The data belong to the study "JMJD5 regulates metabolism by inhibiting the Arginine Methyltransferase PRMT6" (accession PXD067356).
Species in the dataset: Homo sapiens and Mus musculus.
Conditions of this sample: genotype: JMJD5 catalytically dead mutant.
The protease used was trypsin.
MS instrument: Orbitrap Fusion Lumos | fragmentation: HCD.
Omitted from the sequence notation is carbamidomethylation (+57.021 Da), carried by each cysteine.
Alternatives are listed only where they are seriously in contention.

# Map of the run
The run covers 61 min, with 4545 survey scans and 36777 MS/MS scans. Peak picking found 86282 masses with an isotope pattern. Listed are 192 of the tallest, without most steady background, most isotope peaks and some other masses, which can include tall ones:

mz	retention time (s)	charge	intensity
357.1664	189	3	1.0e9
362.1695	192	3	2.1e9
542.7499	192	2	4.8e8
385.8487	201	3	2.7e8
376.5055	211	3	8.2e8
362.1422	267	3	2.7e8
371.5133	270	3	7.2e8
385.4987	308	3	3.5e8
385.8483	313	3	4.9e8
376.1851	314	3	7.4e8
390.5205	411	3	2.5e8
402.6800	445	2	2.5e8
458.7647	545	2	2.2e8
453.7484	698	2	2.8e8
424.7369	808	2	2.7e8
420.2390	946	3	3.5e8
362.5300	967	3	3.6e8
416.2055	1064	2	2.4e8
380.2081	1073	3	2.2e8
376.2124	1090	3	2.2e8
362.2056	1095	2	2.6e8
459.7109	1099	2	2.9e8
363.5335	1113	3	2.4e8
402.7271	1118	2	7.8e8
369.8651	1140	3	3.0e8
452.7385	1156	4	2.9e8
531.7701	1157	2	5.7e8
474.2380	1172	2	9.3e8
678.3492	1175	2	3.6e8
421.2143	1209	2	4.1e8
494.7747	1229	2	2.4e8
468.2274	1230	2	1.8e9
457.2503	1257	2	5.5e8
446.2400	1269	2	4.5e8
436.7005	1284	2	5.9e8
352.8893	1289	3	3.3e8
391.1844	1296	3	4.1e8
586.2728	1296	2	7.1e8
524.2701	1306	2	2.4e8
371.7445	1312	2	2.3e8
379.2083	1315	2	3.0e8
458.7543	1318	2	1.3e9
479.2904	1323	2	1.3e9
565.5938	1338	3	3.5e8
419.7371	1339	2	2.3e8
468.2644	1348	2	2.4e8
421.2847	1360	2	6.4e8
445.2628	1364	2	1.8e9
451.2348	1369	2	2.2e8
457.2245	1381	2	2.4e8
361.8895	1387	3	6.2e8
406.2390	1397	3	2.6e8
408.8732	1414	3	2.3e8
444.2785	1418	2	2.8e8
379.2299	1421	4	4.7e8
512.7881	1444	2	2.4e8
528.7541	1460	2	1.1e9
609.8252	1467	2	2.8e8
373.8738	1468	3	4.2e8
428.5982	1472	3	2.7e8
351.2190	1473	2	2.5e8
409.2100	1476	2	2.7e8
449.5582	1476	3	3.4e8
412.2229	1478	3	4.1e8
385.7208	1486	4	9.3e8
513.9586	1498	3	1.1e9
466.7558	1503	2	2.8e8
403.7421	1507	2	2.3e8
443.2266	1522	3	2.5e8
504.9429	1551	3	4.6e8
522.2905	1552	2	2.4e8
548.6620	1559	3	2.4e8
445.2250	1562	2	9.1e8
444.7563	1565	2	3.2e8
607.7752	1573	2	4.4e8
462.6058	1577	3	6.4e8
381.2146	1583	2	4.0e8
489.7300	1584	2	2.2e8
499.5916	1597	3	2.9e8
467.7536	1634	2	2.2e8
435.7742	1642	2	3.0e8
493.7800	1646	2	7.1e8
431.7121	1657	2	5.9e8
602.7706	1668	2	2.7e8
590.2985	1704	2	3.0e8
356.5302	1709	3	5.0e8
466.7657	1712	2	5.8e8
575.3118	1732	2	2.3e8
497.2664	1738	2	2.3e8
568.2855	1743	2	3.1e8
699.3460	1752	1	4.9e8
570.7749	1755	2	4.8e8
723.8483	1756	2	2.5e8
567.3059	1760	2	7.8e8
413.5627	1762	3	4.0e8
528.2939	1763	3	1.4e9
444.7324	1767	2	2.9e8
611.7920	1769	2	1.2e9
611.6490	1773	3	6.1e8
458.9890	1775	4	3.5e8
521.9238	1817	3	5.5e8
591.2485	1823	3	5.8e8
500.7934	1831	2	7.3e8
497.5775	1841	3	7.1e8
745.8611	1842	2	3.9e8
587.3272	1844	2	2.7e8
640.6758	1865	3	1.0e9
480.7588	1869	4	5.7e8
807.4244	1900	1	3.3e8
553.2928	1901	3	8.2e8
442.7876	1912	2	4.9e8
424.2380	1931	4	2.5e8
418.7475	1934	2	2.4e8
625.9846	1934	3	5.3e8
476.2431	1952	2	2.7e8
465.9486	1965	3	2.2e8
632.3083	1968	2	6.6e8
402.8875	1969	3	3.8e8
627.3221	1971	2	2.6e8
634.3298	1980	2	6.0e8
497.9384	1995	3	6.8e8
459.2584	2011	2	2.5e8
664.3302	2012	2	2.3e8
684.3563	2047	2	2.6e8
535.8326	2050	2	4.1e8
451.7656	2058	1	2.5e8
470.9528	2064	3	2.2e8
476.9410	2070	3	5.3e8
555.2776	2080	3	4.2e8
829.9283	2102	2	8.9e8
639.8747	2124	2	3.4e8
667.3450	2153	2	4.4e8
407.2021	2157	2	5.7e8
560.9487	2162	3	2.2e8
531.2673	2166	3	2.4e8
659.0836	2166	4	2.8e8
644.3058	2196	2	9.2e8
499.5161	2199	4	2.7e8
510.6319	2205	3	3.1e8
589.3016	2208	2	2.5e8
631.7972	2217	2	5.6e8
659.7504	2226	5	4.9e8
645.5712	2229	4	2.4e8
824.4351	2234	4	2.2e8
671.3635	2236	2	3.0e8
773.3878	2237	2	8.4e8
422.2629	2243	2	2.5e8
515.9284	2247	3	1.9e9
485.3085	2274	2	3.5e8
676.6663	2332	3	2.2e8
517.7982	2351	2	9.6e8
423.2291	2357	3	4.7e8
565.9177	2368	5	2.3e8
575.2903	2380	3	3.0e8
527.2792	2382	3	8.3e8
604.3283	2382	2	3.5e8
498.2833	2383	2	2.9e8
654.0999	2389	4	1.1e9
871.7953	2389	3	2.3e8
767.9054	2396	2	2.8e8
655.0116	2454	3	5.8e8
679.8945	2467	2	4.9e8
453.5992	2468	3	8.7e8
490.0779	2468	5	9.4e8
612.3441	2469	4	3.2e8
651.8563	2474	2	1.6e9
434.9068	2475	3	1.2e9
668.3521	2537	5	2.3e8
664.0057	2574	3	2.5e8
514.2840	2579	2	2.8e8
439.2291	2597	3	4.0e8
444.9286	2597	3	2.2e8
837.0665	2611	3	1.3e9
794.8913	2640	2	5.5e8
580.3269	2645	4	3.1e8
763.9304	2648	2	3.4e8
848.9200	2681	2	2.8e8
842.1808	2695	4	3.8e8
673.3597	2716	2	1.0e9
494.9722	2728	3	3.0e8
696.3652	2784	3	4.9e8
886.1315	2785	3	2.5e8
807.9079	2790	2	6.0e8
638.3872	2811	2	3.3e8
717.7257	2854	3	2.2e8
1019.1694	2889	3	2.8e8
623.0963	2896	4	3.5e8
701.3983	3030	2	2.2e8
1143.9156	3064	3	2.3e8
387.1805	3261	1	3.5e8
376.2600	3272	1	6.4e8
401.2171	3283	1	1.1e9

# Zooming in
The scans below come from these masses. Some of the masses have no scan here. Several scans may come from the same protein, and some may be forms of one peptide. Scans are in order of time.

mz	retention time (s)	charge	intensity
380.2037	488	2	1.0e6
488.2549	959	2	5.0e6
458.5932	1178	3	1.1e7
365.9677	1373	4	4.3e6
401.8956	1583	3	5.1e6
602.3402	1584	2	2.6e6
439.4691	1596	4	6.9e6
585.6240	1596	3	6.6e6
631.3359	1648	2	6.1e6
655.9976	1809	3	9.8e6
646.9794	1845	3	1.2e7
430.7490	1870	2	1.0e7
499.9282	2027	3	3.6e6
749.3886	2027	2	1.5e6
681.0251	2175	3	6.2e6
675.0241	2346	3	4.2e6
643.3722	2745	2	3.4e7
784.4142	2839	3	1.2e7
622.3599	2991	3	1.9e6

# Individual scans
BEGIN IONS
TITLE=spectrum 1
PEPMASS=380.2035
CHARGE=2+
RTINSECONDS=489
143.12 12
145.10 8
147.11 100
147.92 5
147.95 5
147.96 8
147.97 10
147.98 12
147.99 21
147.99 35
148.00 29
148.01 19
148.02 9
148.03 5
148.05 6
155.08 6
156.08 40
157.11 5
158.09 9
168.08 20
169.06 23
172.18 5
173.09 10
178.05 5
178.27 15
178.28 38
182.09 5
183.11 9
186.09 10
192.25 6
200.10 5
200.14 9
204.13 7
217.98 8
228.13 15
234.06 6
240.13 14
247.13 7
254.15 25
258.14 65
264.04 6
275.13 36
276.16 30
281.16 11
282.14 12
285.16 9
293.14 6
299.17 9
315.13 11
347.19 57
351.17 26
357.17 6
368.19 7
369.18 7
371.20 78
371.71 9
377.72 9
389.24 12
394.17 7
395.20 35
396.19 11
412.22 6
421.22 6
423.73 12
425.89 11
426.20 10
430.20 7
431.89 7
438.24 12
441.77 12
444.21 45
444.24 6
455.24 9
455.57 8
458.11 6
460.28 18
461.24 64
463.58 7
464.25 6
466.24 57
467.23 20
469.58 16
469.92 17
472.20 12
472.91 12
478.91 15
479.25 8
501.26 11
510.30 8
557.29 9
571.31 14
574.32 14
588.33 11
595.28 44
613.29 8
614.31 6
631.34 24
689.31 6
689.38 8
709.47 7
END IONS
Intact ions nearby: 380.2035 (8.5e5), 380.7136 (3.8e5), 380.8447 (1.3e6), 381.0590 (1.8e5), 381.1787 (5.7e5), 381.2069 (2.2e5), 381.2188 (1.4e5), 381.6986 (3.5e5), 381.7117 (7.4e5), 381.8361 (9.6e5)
Top hit: QGLNAEK [0.99]
Interpreted peaks: [(147.11, "y1+"), (276.16, "y2+"), (347.19, "y3+"), (461.24, "y4+"), (574.32, "y5+"), (631.34, "y6+"), (186.09, "b2+"), (299.17, "b3+"), (613.29, "b6+"), (258.14, "y2-H2O+"), (444.21, "y4-NH3+"), (557.29, "y5-NH3+"), (614.31, "y6-NH3+"), (168.08, "b2-H2O+"), (169.06, "b2-NH3+"), (281.16, "b3-H2O+"), (282.14, "b3-NH3+"), (395.20, "b4-H2O+"), (396.19, "b4-NH3+"), (466.24, "b5-H2O+"), (467.23, "b5-NH3+"), (595.28, "b6-H2O+"), (158.09, "a2+"), (371.20, "precursor-H2O++"), (200.14, "int LN-CO"), (228.13, "int LN"), (285.16, "int GLN"), (315.13, "int NAE")]

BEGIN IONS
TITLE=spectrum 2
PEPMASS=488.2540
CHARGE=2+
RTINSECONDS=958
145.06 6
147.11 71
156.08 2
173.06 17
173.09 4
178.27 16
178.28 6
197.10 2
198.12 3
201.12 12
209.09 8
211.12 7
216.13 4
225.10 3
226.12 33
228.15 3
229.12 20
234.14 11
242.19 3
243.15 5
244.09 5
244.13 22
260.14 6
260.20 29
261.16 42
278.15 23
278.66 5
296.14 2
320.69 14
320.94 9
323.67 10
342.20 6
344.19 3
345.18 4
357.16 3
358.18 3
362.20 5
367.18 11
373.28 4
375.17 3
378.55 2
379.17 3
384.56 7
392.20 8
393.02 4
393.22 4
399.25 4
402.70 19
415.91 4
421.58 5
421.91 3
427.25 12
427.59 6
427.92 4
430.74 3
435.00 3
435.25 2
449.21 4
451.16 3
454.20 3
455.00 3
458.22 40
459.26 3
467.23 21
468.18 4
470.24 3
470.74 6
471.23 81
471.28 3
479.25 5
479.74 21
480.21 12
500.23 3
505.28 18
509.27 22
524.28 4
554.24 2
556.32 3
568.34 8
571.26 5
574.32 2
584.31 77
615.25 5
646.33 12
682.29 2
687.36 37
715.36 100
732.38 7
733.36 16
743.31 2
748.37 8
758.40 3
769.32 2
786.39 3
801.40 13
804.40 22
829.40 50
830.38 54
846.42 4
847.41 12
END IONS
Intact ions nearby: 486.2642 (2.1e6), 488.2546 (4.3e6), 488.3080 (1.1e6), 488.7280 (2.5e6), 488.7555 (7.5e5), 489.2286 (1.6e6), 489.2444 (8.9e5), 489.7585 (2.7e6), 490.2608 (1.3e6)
Top hit: ARGADLMNK [0.95]
Interpreted peaks: [(147.11, "y1+"), (261.16, "y2+"), (392.20, "y3+"), (505.28, "y4+"), (748.37, "y7+"), (228.15, "b2+"), (471.23, "b5+"), (584.31, "b6+"), (715.36, "b7+"), (358.18, "b7++"), (829.40, "b8+"), (243.15, "y2-H2O+"), (244.13, "y2-NH3+"), (375.17, "y3-NH3+"), (211.12, "b2-NH3+"), (454.20, "b5-NH3+"), (556.32, "a6+"), (687.36, "a7+"), (801.40, "a8+"), (479.25, "precursor-H2O++"), (479.74, "precursor-NH3++"), (201.12, "int DL-CO"), (229.12, "int DL"), (244.09, "int GAD")]

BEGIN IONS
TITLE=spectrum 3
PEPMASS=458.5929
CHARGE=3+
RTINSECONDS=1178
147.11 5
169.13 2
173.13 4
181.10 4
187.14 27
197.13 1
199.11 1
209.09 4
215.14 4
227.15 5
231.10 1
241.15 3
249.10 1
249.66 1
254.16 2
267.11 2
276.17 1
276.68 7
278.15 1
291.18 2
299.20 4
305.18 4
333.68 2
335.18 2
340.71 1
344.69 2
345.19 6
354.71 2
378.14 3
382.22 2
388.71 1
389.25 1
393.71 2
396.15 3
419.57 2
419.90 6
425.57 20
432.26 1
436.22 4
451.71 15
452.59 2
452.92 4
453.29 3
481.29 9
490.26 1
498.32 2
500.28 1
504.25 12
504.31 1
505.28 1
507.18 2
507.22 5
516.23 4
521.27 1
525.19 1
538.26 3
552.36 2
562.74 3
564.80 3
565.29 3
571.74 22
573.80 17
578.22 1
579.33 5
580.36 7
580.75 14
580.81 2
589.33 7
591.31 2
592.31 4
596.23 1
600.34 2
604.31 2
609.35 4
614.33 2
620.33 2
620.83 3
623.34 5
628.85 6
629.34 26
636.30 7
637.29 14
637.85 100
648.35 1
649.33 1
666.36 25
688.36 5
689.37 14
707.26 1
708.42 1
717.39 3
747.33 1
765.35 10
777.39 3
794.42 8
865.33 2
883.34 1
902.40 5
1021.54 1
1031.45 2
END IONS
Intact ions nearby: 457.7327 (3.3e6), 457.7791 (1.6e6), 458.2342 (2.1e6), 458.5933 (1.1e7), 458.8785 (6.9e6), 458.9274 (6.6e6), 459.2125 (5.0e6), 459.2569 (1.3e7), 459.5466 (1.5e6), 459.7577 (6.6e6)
Top hit: VPRQVQSFREK [0.99]
Interpreted peaks: [(147.11, "y1+"), (432.26, "y3+"), (579.33, "y4+"), (666.36, "y5+"), (333.68, "y5++"), (794.42, "y6+"), (1021.54, "y8+"), (589.33, "y9++"), (637.85, "y10++"), (425.57, "y10+++"), (197.13, "b2+"), (481.29, "b4+"), (241.15, "b4++"), (580.36, "b5+"), (708.42, "b6+"), (354.71, "b6++"), (614.33, "b10++"), (648.35, "y5-H2O+"), (649.33, "y5-NH3+"), (777.39, "y6-NH3+"), (388.71, "y6-H2O++"), (580.81, "y9-NH3++"), (628.85, "y10-H2O++"), (629.34, "y10-NH3++"), (169.13, "a2+"), (453.29, "a4+"), (552.36, "a5+"), (452.59, "precursor-H2O+++"), (452.92, "precursor-NH3+++"), (254.16, "int PR"), (382.22, "int PRQ"), (609.35, "int PRQVQ")]
Apparently also in the isolation window: TLEEHEAETGMK (3+, m/z 458.88): b2+ 215.14, y2+ 278.15, y3+ 335.18, y4+ 436.22, y6+ 636.30, y7+ 765.35, y8+ 902.40, y9+ 1031.45

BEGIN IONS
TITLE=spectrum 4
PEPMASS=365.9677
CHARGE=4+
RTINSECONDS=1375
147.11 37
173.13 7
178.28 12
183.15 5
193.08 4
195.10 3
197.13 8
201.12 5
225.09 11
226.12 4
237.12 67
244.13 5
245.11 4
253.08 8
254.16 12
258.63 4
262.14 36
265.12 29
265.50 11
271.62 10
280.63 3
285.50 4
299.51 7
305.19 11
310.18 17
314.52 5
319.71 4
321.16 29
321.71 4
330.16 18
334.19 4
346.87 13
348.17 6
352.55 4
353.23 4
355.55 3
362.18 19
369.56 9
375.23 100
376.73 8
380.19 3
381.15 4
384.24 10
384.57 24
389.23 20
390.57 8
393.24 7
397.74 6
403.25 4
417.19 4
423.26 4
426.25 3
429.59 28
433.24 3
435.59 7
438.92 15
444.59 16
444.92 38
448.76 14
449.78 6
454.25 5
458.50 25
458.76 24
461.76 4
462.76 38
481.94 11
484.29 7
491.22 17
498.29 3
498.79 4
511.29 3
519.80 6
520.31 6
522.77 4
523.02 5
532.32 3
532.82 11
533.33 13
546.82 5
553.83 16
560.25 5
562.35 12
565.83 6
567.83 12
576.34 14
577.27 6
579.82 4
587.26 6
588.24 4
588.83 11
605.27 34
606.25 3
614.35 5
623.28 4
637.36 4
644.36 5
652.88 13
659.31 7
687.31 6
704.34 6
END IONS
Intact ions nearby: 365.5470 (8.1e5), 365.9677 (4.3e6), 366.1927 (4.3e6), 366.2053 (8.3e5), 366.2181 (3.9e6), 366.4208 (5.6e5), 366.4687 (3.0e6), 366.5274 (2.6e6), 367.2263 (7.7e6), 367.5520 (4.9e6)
Top hit: RPVERRFPIYK [0.99]
Interpreted peaks: [(147.11, "y1+"), (310.18, "y2+"), (423.26, "y3+"), (520.31, "y4+"), (652.88, "y10++"), (435.59, "y10+++"), (254.16, "b2+"), (353.23, "b3+"), (397.74, "b6++"), (265.50, "b6+++"), (314.52, "b7+++"), (519.80, "b8++"), (346.87, "b8+++"), (576.34, "b9++"), (384.57, "b9+++"), (438.92, "b10+++"), (644.36, "y10-NH3++"), (389.23, "b6-NH3++"), (462.76, "b7-NH3++"), (511.29, "b8-NH3++"), (567.83, "b9-NH3++")]

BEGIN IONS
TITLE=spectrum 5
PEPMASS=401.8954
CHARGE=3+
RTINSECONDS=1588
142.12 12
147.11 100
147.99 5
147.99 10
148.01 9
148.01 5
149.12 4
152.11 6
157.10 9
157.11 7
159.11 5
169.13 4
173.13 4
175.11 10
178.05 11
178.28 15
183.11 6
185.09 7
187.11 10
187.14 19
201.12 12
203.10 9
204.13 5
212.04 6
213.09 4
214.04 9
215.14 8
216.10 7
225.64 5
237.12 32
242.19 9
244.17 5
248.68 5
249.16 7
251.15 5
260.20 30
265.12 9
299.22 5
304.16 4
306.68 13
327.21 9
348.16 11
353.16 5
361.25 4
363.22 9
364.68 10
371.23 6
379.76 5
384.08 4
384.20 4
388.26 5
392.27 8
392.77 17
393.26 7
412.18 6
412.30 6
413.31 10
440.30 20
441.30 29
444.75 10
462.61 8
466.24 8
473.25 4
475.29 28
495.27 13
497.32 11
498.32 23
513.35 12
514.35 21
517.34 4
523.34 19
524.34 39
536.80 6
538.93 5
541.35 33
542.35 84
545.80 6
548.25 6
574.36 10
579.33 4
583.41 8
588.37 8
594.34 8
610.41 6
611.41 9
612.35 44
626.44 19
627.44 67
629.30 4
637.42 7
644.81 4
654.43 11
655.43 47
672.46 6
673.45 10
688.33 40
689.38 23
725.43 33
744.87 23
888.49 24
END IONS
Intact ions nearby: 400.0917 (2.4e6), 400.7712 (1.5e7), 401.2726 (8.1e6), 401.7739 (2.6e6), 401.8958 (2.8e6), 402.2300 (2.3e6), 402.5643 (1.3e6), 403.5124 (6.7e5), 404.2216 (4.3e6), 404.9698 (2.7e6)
Top hit: LTTYLHSQLK [0.99]
Interpreted peaks: [(147.11, "y1+"), (260.20, "y2+"), (388.26, "y3+"), (475.29, "y4+"), (612.35, "y5+"), (306.68, "y5++"), (725.43, "y6+"), (363.22, "y6++"), (888.49, "y7+"), (444.75, "y7++"), (495.27, "y8++"), (545.80, "y9++"), (215.14, "b2+"), (242.19, "y2-H2O+"), (371.23, "y3-NH3+"), (594.34, "y5-H2O+"), (536.80, "y9-H2O++"), (187.14, "a2+"), (353.16, "int HSQ"), (466.24, "int LHSQ")]
Apparently also in the isolation window: RGILTLK (2+, m/z 400.77): b3+ 327.21, y3+ 361.25, b4+ 440.30, b5+ 541.35, b6+ 654.43

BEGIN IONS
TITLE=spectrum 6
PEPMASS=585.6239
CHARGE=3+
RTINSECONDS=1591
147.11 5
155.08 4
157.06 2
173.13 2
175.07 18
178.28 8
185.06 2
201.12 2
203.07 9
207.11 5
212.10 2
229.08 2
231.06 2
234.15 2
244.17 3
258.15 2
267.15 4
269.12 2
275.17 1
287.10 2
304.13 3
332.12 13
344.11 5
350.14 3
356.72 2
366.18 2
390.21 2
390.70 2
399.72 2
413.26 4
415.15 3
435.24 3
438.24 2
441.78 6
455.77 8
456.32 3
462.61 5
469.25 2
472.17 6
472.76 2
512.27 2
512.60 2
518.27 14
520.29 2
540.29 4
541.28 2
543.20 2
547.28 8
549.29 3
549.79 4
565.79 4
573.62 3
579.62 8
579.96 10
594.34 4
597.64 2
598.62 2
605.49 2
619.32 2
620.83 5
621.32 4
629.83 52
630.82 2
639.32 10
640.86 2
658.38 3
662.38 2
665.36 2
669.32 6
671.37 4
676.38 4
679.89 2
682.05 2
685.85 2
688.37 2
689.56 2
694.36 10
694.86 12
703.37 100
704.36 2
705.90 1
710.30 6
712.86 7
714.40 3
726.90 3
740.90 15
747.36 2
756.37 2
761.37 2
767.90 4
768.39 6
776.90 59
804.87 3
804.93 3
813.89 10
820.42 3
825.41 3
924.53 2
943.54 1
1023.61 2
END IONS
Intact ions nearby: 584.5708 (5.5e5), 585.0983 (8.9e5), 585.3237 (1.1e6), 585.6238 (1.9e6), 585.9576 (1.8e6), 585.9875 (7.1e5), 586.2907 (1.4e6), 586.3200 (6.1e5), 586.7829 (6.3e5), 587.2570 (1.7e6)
Top hit: DSFFSNISRSRSHSK [0.99]
Interpreted peaks: [(147.11, "y1+"), (234.15, "y2+"), (472.76, "y8++"), (629.83, "y11++"), (703.37, "y12++"), (469.25, "y12+++"), (776.90, "y13++"), (518.27, "y13+++"), (820.42, "y14++"), (547.28, "y14+++"), (203.07, "b2+"), (350.14, "b3+"), (761.37, "b13++"), (520.29, "y9-H2O++"), (620.83, "y11-H2O++"), (621.32, "y11-NH3++"), (694.36, "y12-H2O++"), (694.86, "y12-NH3++"), (767.90, "y13-H2O++"), (768.39, "y13-NH3++"), (185.06, "b2-H2O+"), (332.12, "b3-H2O+"), (175.07, "a2+"), (579.62, "precursor-H2O+++"), (173.13, "int IS-CO"), (201.12, "int IS"), (579.96, "precursor-H2O+++ 13C")]

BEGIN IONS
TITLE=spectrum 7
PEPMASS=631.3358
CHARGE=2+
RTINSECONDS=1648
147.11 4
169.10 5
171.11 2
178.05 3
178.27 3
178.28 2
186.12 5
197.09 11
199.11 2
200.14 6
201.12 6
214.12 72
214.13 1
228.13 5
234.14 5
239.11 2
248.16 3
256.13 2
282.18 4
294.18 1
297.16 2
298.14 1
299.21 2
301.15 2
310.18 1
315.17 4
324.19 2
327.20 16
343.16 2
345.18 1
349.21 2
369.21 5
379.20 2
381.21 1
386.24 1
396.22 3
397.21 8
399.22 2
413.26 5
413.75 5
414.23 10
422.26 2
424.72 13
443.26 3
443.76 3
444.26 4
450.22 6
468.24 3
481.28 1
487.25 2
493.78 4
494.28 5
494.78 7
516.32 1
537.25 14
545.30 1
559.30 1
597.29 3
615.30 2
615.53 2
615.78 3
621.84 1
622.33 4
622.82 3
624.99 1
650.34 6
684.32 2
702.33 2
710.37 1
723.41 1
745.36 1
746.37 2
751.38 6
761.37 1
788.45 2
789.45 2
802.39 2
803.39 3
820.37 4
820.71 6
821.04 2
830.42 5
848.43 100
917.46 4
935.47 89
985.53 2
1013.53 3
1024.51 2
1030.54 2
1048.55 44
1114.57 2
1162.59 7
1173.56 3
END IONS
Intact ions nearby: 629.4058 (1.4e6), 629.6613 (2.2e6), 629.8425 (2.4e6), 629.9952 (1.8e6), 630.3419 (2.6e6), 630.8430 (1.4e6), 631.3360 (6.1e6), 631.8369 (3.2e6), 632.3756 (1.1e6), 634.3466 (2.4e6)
Top hit: VNISPTISSESK [0.99]
Interpreted peaks: [(147.11, "y1+"), (234.14, "y2+"), (450.22, "y4+"), (537.25, "y5+"), (650.34, "y6+"), (751.38, "y7+"), (848.43, "y8+"), (424.72, "y8++"), (935.47, "y9+"), (468.24, "y9++"), (1048.55, "y10+"), (1162.59, "y11+"), (214.12, "b2+"), (327.20, "b3+"), (414.23, "b4+"), (345.18, "y3-H2O+"), (830.42, "y8-H2O+"), (917.46, "y9-H2O+"), (1030.54, "y10-H2O+"), (197.09, "b2-NH3+"), (310.18, "b3-NH3+"), (396.22, "b4-H2O+"), (397.21, "b4-NH3+"), (186.12, "a2+"), (299.21, "a3+"), (386.24, "a4+"), (622.33, "precursor-H2O++"), (622.82, "precursor-NH3++"), (171.11, "int PT-CO"), (199.11, "int PT"), (200.14, "int NI-CO"), (201.12, "int IS"), (228.13, "int NI"), (297.16, "int NIS-H2O"), (315.17, "int NIS"), (399.22, "int ISPT"), (615.30, "int PTISSE")]

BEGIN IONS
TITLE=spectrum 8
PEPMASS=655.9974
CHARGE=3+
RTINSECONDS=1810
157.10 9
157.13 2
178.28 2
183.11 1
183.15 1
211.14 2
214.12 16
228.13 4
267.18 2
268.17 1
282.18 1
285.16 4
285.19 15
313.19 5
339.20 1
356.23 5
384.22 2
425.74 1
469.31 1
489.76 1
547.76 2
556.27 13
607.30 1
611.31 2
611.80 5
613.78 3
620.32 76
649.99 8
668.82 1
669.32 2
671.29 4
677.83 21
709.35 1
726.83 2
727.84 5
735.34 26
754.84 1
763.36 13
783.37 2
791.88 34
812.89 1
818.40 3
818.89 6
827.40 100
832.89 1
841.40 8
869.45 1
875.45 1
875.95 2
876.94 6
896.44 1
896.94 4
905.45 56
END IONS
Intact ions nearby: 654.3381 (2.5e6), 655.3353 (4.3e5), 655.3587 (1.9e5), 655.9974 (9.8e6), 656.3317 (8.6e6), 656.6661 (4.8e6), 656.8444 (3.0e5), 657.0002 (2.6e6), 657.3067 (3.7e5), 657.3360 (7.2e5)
Top hit: GVGVALDDPYENYRRNK [0.99]
Interpreted peaks: [(425.74, "y6++"), (620.32, "y9++"), (677.83, "y10++"), (735.34, "y11++"), (791.88, "y12++"), (827.40, "y13++"), (876.94, "y14++"), (905.45, "y15++"), (157.10, "b2+"), (214.12, "b3+"), (313.19, "b4+"), (384.22, "b5+"), (611.31, "y9-H2O++"), (611.80, "y9-NH3++"), (668.82, "y10-H2O++"), (669.32, "y10-NH3++"), (726.83, "y11-NH3++"), (783.37, "y12-NH3++"), (818.40, "y13-H2O++"), (818.89, "y13-NH3++"), (896.44, "y15-H2O++"), (896.94, "y15-NH3++"), (709.35, "b8-H2O+"), (285.19, "a4+"), (356.23, "a5+"), (649.99, "precursor-H2O+++"), (228.13, "int GVA")]

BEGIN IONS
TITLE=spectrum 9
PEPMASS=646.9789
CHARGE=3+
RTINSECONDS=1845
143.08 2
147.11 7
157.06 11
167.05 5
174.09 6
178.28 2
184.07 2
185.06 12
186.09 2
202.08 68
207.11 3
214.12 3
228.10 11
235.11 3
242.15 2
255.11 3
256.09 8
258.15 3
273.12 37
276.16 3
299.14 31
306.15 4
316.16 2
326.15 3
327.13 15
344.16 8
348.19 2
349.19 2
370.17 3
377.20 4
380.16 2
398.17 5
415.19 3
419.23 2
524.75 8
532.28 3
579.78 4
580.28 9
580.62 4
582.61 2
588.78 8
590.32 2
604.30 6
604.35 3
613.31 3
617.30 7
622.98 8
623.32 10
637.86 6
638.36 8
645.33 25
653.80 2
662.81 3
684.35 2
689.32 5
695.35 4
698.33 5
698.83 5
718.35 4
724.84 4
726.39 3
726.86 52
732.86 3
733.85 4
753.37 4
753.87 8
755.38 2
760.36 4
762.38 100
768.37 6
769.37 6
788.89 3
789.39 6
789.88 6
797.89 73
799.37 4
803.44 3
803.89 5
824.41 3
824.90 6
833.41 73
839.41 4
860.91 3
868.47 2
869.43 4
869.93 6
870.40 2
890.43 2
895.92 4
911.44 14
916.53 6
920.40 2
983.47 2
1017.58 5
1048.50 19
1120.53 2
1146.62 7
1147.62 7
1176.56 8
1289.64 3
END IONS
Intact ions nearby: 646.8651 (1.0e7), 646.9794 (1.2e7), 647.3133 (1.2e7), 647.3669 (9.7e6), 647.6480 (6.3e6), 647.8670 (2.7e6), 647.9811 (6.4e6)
Top hit: unassigned

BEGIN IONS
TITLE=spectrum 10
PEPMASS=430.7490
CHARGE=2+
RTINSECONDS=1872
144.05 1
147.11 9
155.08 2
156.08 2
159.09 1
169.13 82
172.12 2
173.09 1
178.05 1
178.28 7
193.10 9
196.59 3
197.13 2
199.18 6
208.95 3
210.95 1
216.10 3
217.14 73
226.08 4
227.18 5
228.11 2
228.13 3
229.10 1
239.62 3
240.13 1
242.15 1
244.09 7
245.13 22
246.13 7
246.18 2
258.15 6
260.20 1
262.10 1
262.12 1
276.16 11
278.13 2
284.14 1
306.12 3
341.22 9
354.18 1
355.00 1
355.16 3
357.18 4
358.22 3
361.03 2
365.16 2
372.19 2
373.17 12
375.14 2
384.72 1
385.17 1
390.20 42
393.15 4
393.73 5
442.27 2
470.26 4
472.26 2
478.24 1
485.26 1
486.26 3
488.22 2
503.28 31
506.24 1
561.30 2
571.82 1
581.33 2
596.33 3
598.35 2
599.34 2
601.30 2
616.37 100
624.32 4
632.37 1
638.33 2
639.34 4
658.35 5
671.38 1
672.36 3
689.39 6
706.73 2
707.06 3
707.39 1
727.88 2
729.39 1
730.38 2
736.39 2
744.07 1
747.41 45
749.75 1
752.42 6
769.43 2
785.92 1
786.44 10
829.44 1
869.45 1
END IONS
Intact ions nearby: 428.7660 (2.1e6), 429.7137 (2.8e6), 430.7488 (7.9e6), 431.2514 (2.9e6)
Top hit: LMLINEK [0.99]
Interpreted peaks: [(147.11, "y1+"), (276.16, "y2+"), (390.20, "y3+"), (503.28, "y4+"), (616.37, "y5+"), (747.41, "y6+"), (245.13, "b2+"), (358.22, "b3+"), (258.15, "y2-H2O+"), (372.19, "y3-H2O+"), (373.17, "y3-NH3+"), (486.26, "y4-NH3+"), (598.35, "y5-H2O+"), (599.34, "y5-NH3+"), (729.39, "y6-H2O+"), (730.38, "y6-NH3+"), (217.14, "a2+"), (199.18, "int LI-CO"), (216.10, "int NE-CO"), (226.08, "int NE-H2O"), (227.18, "int LI"), (228.13, "int IN"), (244.09, "int NE"), (341.22, "int LIN"), (357.18, "int INE"), (470.26, "int LINE"), (472.26, "int MLIN")]

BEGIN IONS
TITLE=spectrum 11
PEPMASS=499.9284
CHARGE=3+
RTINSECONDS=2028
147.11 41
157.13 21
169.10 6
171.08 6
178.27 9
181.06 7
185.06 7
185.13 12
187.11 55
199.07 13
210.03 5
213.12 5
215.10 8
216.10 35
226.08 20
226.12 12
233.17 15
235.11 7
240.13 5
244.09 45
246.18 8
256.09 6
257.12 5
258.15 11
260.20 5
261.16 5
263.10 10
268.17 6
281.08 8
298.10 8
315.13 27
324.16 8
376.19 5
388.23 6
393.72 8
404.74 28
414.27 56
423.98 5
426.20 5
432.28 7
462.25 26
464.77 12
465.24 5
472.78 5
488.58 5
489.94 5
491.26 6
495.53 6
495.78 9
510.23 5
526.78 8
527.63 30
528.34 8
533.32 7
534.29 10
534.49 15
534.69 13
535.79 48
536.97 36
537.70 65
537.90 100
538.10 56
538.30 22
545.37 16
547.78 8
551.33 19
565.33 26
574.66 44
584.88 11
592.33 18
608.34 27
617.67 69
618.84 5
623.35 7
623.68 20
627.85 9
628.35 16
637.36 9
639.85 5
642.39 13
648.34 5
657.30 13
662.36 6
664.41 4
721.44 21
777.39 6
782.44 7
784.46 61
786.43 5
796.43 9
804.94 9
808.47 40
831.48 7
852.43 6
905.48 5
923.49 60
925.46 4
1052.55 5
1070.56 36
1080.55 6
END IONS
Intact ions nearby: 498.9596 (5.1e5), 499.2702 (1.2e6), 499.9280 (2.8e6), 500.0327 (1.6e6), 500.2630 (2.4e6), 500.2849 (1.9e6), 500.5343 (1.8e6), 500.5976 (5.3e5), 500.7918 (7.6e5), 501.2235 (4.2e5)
Top hit: NEALFDSGLHPAVK [0.99]
Interpreted peaks: [(147.11, "y1+"), (246.18, "y2+"), (414.27, "y4+"), (551.33, "y5+"), (664.41, "y6+"), (721.44, "y7+"), (808.47, "y8+"), (404.74, "y8++"), (923.49, "y9+"), (462.25, "y9++"), (1070.56, "y10+"), (535.79, "y10++"), (592.33, "y11++"), (627.85, "y12++"), (244.09, "b2+"), (315.13, "b3+"), (905.48, "y9-H2O+"), (1052.55, "y10-H2O+"), (526.78, "y10-H2O++"), (618.84, "y12-H2O++"), (226.08, "b2-H2O+"), (298.10, "b3-NH3+"), (216.10, "a2+"), (240.13, "int SGL-H2O"), (258.15, "int SGL"), (268.17, "int PAV"), (376.19, "int LFD")]

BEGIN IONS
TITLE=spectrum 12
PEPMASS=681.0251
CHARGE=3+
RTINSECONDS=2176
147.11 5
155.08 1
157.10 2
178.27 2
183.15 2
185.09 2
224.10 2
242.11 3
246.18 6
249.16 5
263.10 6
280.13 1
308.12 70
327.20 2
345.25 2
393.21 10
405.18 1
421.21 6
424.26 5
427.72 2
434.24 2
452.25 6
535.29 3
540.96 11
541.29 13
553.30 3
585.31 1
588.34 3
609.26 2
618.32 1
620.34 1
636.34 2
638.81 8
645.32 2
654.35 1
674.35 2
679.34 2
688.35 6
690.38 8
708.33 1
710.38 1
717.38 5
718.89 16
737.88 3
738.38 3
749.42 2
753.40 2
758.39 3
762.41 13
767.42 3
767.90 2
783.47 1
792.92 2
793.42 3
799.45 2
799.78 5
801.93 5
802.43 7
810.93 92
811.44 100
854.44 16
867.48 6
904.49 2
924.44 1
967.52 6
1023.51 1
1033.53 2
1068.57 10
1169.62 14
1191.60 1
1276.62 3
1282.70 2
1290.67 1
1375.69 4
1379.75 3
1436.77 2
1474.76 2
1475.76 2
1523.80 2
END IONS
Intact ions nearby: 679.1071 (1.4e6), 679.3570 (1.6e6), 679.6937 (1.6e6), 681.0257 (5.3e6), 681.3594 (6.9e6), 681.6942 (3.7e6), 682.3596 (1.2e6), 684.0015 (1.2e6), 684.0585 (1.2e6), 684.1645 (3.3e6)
Top hit: SGYIPSGPITTIHENEVVK [0.99]
Interpreted peaks: [(147.11, "y1+"), (246.18, "y2+"), (345.25, "y3+"), (588.34, "y5+"), (717.38, "y6+"), (854.44, "y7+"), (427.72, "y7++"), (967.52, "y8+"), (1068.57, "y9+"), (1169.62, "y10+"), (585.31, "y10++"), (1282.70, "y11+"), (1379.75, "y12+"), (690.38, "y12++"), (1436.77, "y13+"), (718.89, "y13++"), (1523.80, "y14+"), (762.41, "y14++"), (810.93, "y15++"), (867.48, "y16++"), (308.12, "b3+"), (421.21, "b4+"), (710.38, "y13-NH3++"), (753.40, "y14-H2O++"), (801.93, "y15-H2O++"), (280.13, "a3+"), (393.21, "a4+"), (155.08, "int GP"), (157.10, "int PS-CO"), (185.09, "int PS"), (224.10, "int PSG-H2O"), (242.11, "int PSG"), (452.25, "int PSGPI"), (553.30, "int PSGPIT"), (802.43, "y15-H2O++ 13C"), (811.44, "y15++ 13C")]

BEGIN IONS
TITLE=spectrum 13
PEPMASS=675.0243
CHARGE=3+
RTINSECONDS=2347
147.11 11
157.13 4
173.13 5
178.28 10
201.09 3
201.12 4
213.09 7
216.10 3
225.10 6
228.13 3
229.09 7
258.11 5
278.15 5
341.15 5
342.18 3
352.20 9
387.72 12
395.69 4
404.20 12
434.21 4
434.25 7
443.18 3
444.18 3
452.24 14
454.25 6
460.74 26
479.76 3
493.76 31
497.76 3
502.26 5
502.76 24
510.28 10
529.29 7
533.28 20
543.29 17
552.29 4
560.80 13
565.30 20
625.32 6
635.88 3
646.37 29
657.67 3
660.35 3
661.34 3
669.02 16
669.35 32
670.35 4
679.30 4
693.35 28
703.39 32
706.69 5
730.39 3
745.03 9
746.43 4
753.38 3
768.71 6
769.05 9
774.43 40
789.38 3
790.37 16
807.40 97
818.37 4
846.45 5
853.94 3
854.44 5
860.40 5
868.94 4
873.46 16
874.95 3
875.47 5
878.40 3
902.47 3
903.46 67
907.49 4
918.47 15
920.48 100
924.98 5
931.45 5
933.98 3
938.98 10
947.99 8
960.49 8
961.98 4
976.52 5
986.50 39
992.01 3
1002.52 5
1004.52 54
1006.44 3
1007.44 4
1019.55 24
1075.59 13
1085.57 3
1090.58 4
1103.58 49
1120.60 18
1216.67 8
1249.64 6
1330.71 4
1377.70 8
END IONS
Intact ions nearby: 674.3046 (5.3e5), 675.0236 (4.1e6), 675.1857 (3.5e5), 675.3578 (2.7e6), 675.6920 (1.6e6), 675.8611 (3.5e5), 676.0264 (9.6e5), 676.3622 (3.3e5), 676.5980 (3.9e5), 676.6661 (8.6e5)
Top hit: RYNVLGAETVLNQMRMK [0.99]
Interpreted peaks: [(147.11, "y1+"), (278.15, "y2+"), (434.25, "y3+"), (565.30, "y4+"), (693.35, "y5+"), (807.40, "y6+"), (404.20, "y6++"), (920.48, "y7+"), (460.74, "y7++"), (1019.55, "y8+"), (510.28, "y8++"), (1120.60, "y9+"), (560.80, "y9++"), (1249.64, "y10+"), (625.32, "y10++"), (1377.70, "y12+"), (933.98, "y16++"), (434.21, "b3+"), (533.28, "b4+"), (646.37, "b5+"), (703.39, "b6+"), (352.20, "b6++"), (774.43, "b7+"), (387.72, "b7++"), (903.46, "b8+"), (452.24, "b8++"), (1004.52, "b9+"), (502.76, "b9++"), (1103.58, "b10+"), (552.29, "b10++"), (1216.67, "b11+"), (1330.71, "b12+"), (873.46, "b15++"), (938.98, "b16++"), (790.37, "y6-NH3+"), (395.69, "y6-NH3++"), (1002.52, "y8-NH3+"), (924.98, "y16-H2O++"), (986.50, "b9-H2O+"), (493.76, "b9-H2O++"), (1085.57, "b10-H2O+"), (543.29, "b10-H2O++"), (746.43, "a7+"), (875.47, "a8+"), (976.52, "a9+"), (1075.59, "a10+"), (669.02, "precursor-H2O+++"), (669.35, "precursor-NH3+++"), (173.13, "int TV-CO"), (201.09, "int AE"), (201.12, "int TV"), (228.13, "int LN"), (258.11, "int GAE")]

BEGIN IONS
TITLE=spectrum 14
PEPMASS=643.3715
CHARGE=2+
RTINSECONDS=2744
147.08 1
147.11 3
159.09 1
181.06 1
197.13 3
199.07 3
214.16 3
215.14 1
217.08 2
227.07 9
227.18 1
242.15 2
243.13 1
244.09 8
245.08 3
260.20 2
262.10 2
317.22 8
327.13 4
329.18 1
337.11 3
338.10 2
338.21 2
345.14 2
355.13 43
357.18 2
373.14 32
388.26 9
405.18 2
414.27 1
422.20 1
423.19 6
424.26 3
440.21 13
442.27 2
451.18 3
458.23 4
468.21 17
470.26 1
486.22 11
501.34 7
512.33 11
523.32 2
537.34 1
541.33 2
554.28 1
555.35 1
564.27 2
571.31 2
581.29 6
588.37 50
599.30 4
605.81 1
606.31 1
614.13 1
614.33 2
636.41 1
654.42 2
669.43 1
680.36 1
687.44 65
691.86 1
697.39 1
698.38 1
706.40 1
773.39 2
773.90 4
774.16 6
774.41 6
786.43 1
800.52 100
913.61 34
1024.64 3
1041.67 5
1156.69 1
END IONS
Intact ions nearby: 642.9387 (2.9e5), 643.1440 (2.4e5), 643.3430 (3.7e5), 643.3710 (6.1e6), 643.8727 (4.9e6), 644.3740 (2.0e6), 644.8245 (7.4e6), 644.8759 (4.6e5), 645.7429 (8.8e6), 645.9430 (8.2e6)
Top hit: EDQILVSLAGLK [0.99]
Interpreted peaks: [(147.11, "y1+"), (260.20, "y2+"), (317.22, "y3+"), (388.26, "y4+"), (501.34, "y5+"), (588.37, "y6+"), (687.44, "y7+"), (800.52, "y8+"), (913.61, "y9+"), (1041.67, "y10+"), (1156.69, "y11+"), (245.08, "b2+"), (373.14, "b3+"), (486.22, "b4+"), (599.30, "b5+"), (698.38, "b6+"), (669.43, "y7-H2O+"), (1024.64, "y10-NH3+"), (512.33, "y10-H2O++"), (227.07, "b2-H2O+"), (355.13, "b3-H2O+"), (468.21, "b4-H2O+"), (581.29, "b5-H2O+"), (680.36, "b6-H2O+"), (217.08, "a2+"), (345.14, "a3+"), (458.23, "a4+"), (571.31, "a5+"), (214.16, "int QI-CO"), (227.18, "int IL"), (242.15, "int QI"), (244.09, "int DQ"), (329.18, "int SLAG"), (357.18, "int DQI"), (470.26, "int DQIL")]

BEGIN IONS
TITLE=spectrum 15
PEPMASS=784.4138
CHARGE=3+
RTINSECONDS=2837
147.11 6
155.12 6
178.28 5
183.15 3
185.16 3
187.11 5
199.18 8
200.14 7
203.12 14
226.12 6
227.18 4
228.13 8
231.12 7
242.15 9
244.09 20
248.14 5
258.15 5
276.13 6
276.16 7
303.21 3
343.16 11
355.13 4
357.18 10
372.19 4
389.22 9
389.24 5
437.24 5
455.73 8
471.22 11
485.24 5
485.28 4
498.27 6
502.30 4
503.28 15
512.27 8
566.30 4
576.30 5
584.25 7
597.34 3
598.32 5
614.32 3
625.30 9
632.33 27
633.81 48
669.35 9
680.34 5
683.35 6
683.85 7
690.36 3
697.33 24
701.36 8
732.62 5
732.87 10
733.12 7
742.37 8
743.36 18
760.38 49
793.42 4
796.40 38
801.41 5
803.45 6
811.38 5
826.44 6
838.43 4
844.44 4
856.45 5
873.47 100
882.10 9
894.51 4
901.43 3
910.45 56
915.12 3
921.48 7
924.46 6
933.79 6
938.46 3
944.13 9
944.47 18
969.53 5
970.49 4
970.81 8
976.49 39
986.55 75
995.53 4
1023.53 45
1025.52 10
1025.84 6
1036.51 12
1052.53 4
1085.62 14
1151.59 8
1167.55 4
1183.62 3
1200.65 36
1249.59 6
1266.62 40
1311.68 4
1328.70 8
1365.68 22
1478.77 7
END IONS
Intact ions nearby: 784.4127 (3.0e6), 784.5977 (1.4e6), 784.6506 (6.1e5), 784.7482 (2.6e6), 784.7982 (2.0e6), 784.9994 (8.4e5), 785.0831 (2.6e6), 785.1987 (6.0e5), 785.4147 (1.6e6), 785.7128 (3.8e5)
Top hit: VMDTHLVNIQDVILQENLEK [0.99]
Interpreted peaks: [(147.11, "y1+"), (276.16, "y2+"), (389.24, "y3+"), (503.28, "y4+"), (632.33, "y5+"), (760.38, "y6+"), (873.47, "y7+"), (437.24, "y7++"), (986.55, "y8+"), (1085.62, "y9+"), (1200.65, "y10+"), (1328.70, "y11+"), (231.12, "b2+"), (584.25, "b5+"), (697.33, "b6+"), (796.40, "b7+"), (910.45, "b8+"), (455.73, "b8++"), (1023.53, "b9+"), (512.27, "b9++"), (1151.59, "b10+"), (576.30, "b10++"), (1266.62, "b11+"), (633.81, "b11++"), (1365.68, "b12+"), (683.35, "b12++"), (1478.77, "b13+"), (258.15, "y2-H2O+"), (485.28, "y4-H2O+"), (614.32, "y5-H2O+"), (742.37, "y6-H2O+"), (743.36, "y6-NH3+"), (856.45, "y7-NH3+"), (969.53, "y8-NH3+"), (1183.62, "y10-NH3+"), (1311.68, "y11-NH3+"), (1249.59, "b11-NH3+"), (625.30, "b11-NH3++"), (203.12, "a2+"), (995.53, "a9+"), (199.18, "int IL-CO"), (200.14, "int NI-CO"), (227.18, "int IL"), (228.13, "int NI"), (242.15, "int IQ"), (244.09, "int QD"), (343.16, "int QDV"), (357.18, "int IQD"), (471.22, "int NIQD"), (485.24, "int LQEN"), (683.85, "b12++ 13C")]

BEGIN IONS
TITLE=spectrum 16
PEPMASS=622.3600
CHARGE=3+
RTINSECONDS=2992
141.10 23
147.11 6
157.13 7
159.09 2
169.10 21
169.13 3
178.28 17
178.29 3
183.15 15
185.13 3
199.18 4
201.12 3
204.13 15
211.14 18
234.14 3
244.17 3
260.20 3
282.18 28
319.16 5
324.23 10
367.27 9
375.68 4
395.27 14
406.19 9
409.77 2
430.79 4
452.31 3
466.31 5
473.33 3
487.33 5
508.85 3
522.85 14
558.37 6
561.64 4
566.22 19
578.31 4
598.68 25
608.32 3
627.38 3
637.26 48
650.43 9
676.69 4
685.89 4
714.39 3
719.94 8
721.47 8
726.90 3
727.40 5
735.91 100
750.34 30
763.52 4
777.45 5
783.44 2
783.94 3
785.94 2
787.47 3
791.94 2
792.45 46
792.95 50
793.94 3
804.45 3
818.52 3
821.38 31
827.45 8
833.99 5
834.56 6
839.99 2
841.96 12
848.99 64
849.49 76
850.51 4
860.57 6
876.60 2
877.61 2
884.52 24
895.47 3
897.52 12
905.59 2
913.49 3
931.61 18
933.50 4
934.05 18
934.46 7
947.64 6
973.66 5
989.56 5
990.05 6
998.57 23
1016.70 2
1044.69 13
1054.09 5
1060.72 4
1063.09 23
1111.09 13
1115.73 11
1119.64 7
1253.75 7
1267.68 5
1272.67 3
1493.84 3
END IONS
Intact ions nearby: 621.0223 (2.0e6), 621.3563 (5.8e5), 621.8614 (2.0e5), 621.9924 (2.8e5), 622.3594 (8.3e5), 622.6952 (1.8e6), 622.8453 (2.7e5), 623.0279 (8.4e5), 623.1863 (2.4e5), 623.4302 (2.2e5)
Top hit: APLLPRLGLLALACSDGK [0.99]
Interpreted peaks: [(147.11, "y1+"), (204.13, "y2+"), (319.16, "y3+"), (406.19, "y4+"), (566.22, "y5+"), (637.26, "y6+"), (750.34, "y7+"), (375.68, "y7++"), (821.38, "y8+"), (934.46, "y9+"), (735.91, "y14++"), (792.45, "y15++"), (848.99, "y16++"), (897.52, "y17++"), (598.68, "y17+++"), (169.10, "b2+"), (282.18, "b3+"), (395.27, "b4+"), (818.52, "b8+"), (409.77, "b8++"), (931.61, "b9+"), (466.31, "b9++"), (1044.69, "b10+"), (522.85, "b10++"), (1115.73, "b11+"), (558.37, "b11++"), (650.43, "b13++"), (726.90, "y14-H2O++"), (727.40, "y14-NH3++"), (783.44, "y15-H2O++"), (783.94, "y15-NH3++"), (839.99, "y16-H2O++"), (141.10, "a2+"), (367.27, "a4+"), (1016.70, "a10+"), (157.13, "int LA-CO"), (183.15, "int PL-CO"), (185.13, "int LA"), (211.14, "int PL"), (324.23, "int PLL"), (792.95, "y15++ 13C"), (849.49, "y16++ 13C")]

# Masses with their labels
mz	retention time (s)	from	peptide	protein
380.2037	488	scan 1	QGLNAEK	WWC2
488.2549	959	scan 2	ARGADLMNK	TBC1D5
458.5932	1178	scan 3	VPRQVQSFREK	WWC2
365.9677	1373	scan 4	RPVERRFPIYK	GTF3C2
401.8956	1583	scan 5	LTTYLHSQLK	WWC2
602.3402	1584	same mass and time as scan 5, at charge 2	LTTYLHSQLK	WWC2
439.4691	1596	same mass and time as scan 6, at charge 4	DSFFSNISRSRSHSK	TBC1D5
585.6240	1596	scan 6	DSFFSNISRSRSHSK	TBC1D5
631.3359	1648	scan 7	VNISPTISSESK	NEIL3
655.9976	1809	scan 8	GVGVALDDPYENYRRNK	CHERP
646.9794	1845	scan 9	not assigned	-
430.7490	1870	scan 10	LMLINEK	WWC2
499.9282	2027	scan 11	NEALFDSGLHPAVK	NEIL3
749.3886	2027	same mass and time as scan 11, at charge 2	NEALFDSGLHPAVK	NEIL3
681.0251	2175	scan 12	SGYIPSGPITTIHENEVVK	WWC2
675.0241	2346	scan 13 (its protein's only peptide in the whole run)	RYNVLGAETVLNQMRMK	HNRNPUL2 (rests on one peptide)
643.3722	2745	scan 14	EDQILVSLAGLK	TBC1D5
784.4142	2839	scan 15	VMDTHLVNIQDVILQENLEK	TBC1D5
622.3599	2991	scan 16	APLLPRLGLLALACSDGK	GTF3C2

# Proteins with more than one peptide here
- Scans 1, 3, 5, 10 and 12: 5 peptides of Protein WWC2 (WWC2, Q6AWC2). These scans cover residues 345-351, 419-428, 494-512, 1138-1144 and 1163-1173 of its 1192 residues.
- Scans 2, 6, 14 and 15: 4 peptides of TBC1 domain family member 5 (TBC1D5, Q92609). These scans cover residues 434-442, 563-577 and 612-643 of its 795 residues.
- Scans 4 and 16: 2 peptides of General transcription factor 3C polypeptide 2 (GTF3C2, Q8WUA4). These scans cover residues 490-507 and 746-756 of its 911 residues.
- Scans 7 and 11: 2 peptides of Endonuclease 8-like 3 (NEIL3, Q8TAT5). These scans cover residues 196-209 and 447-458 of its 605 residues.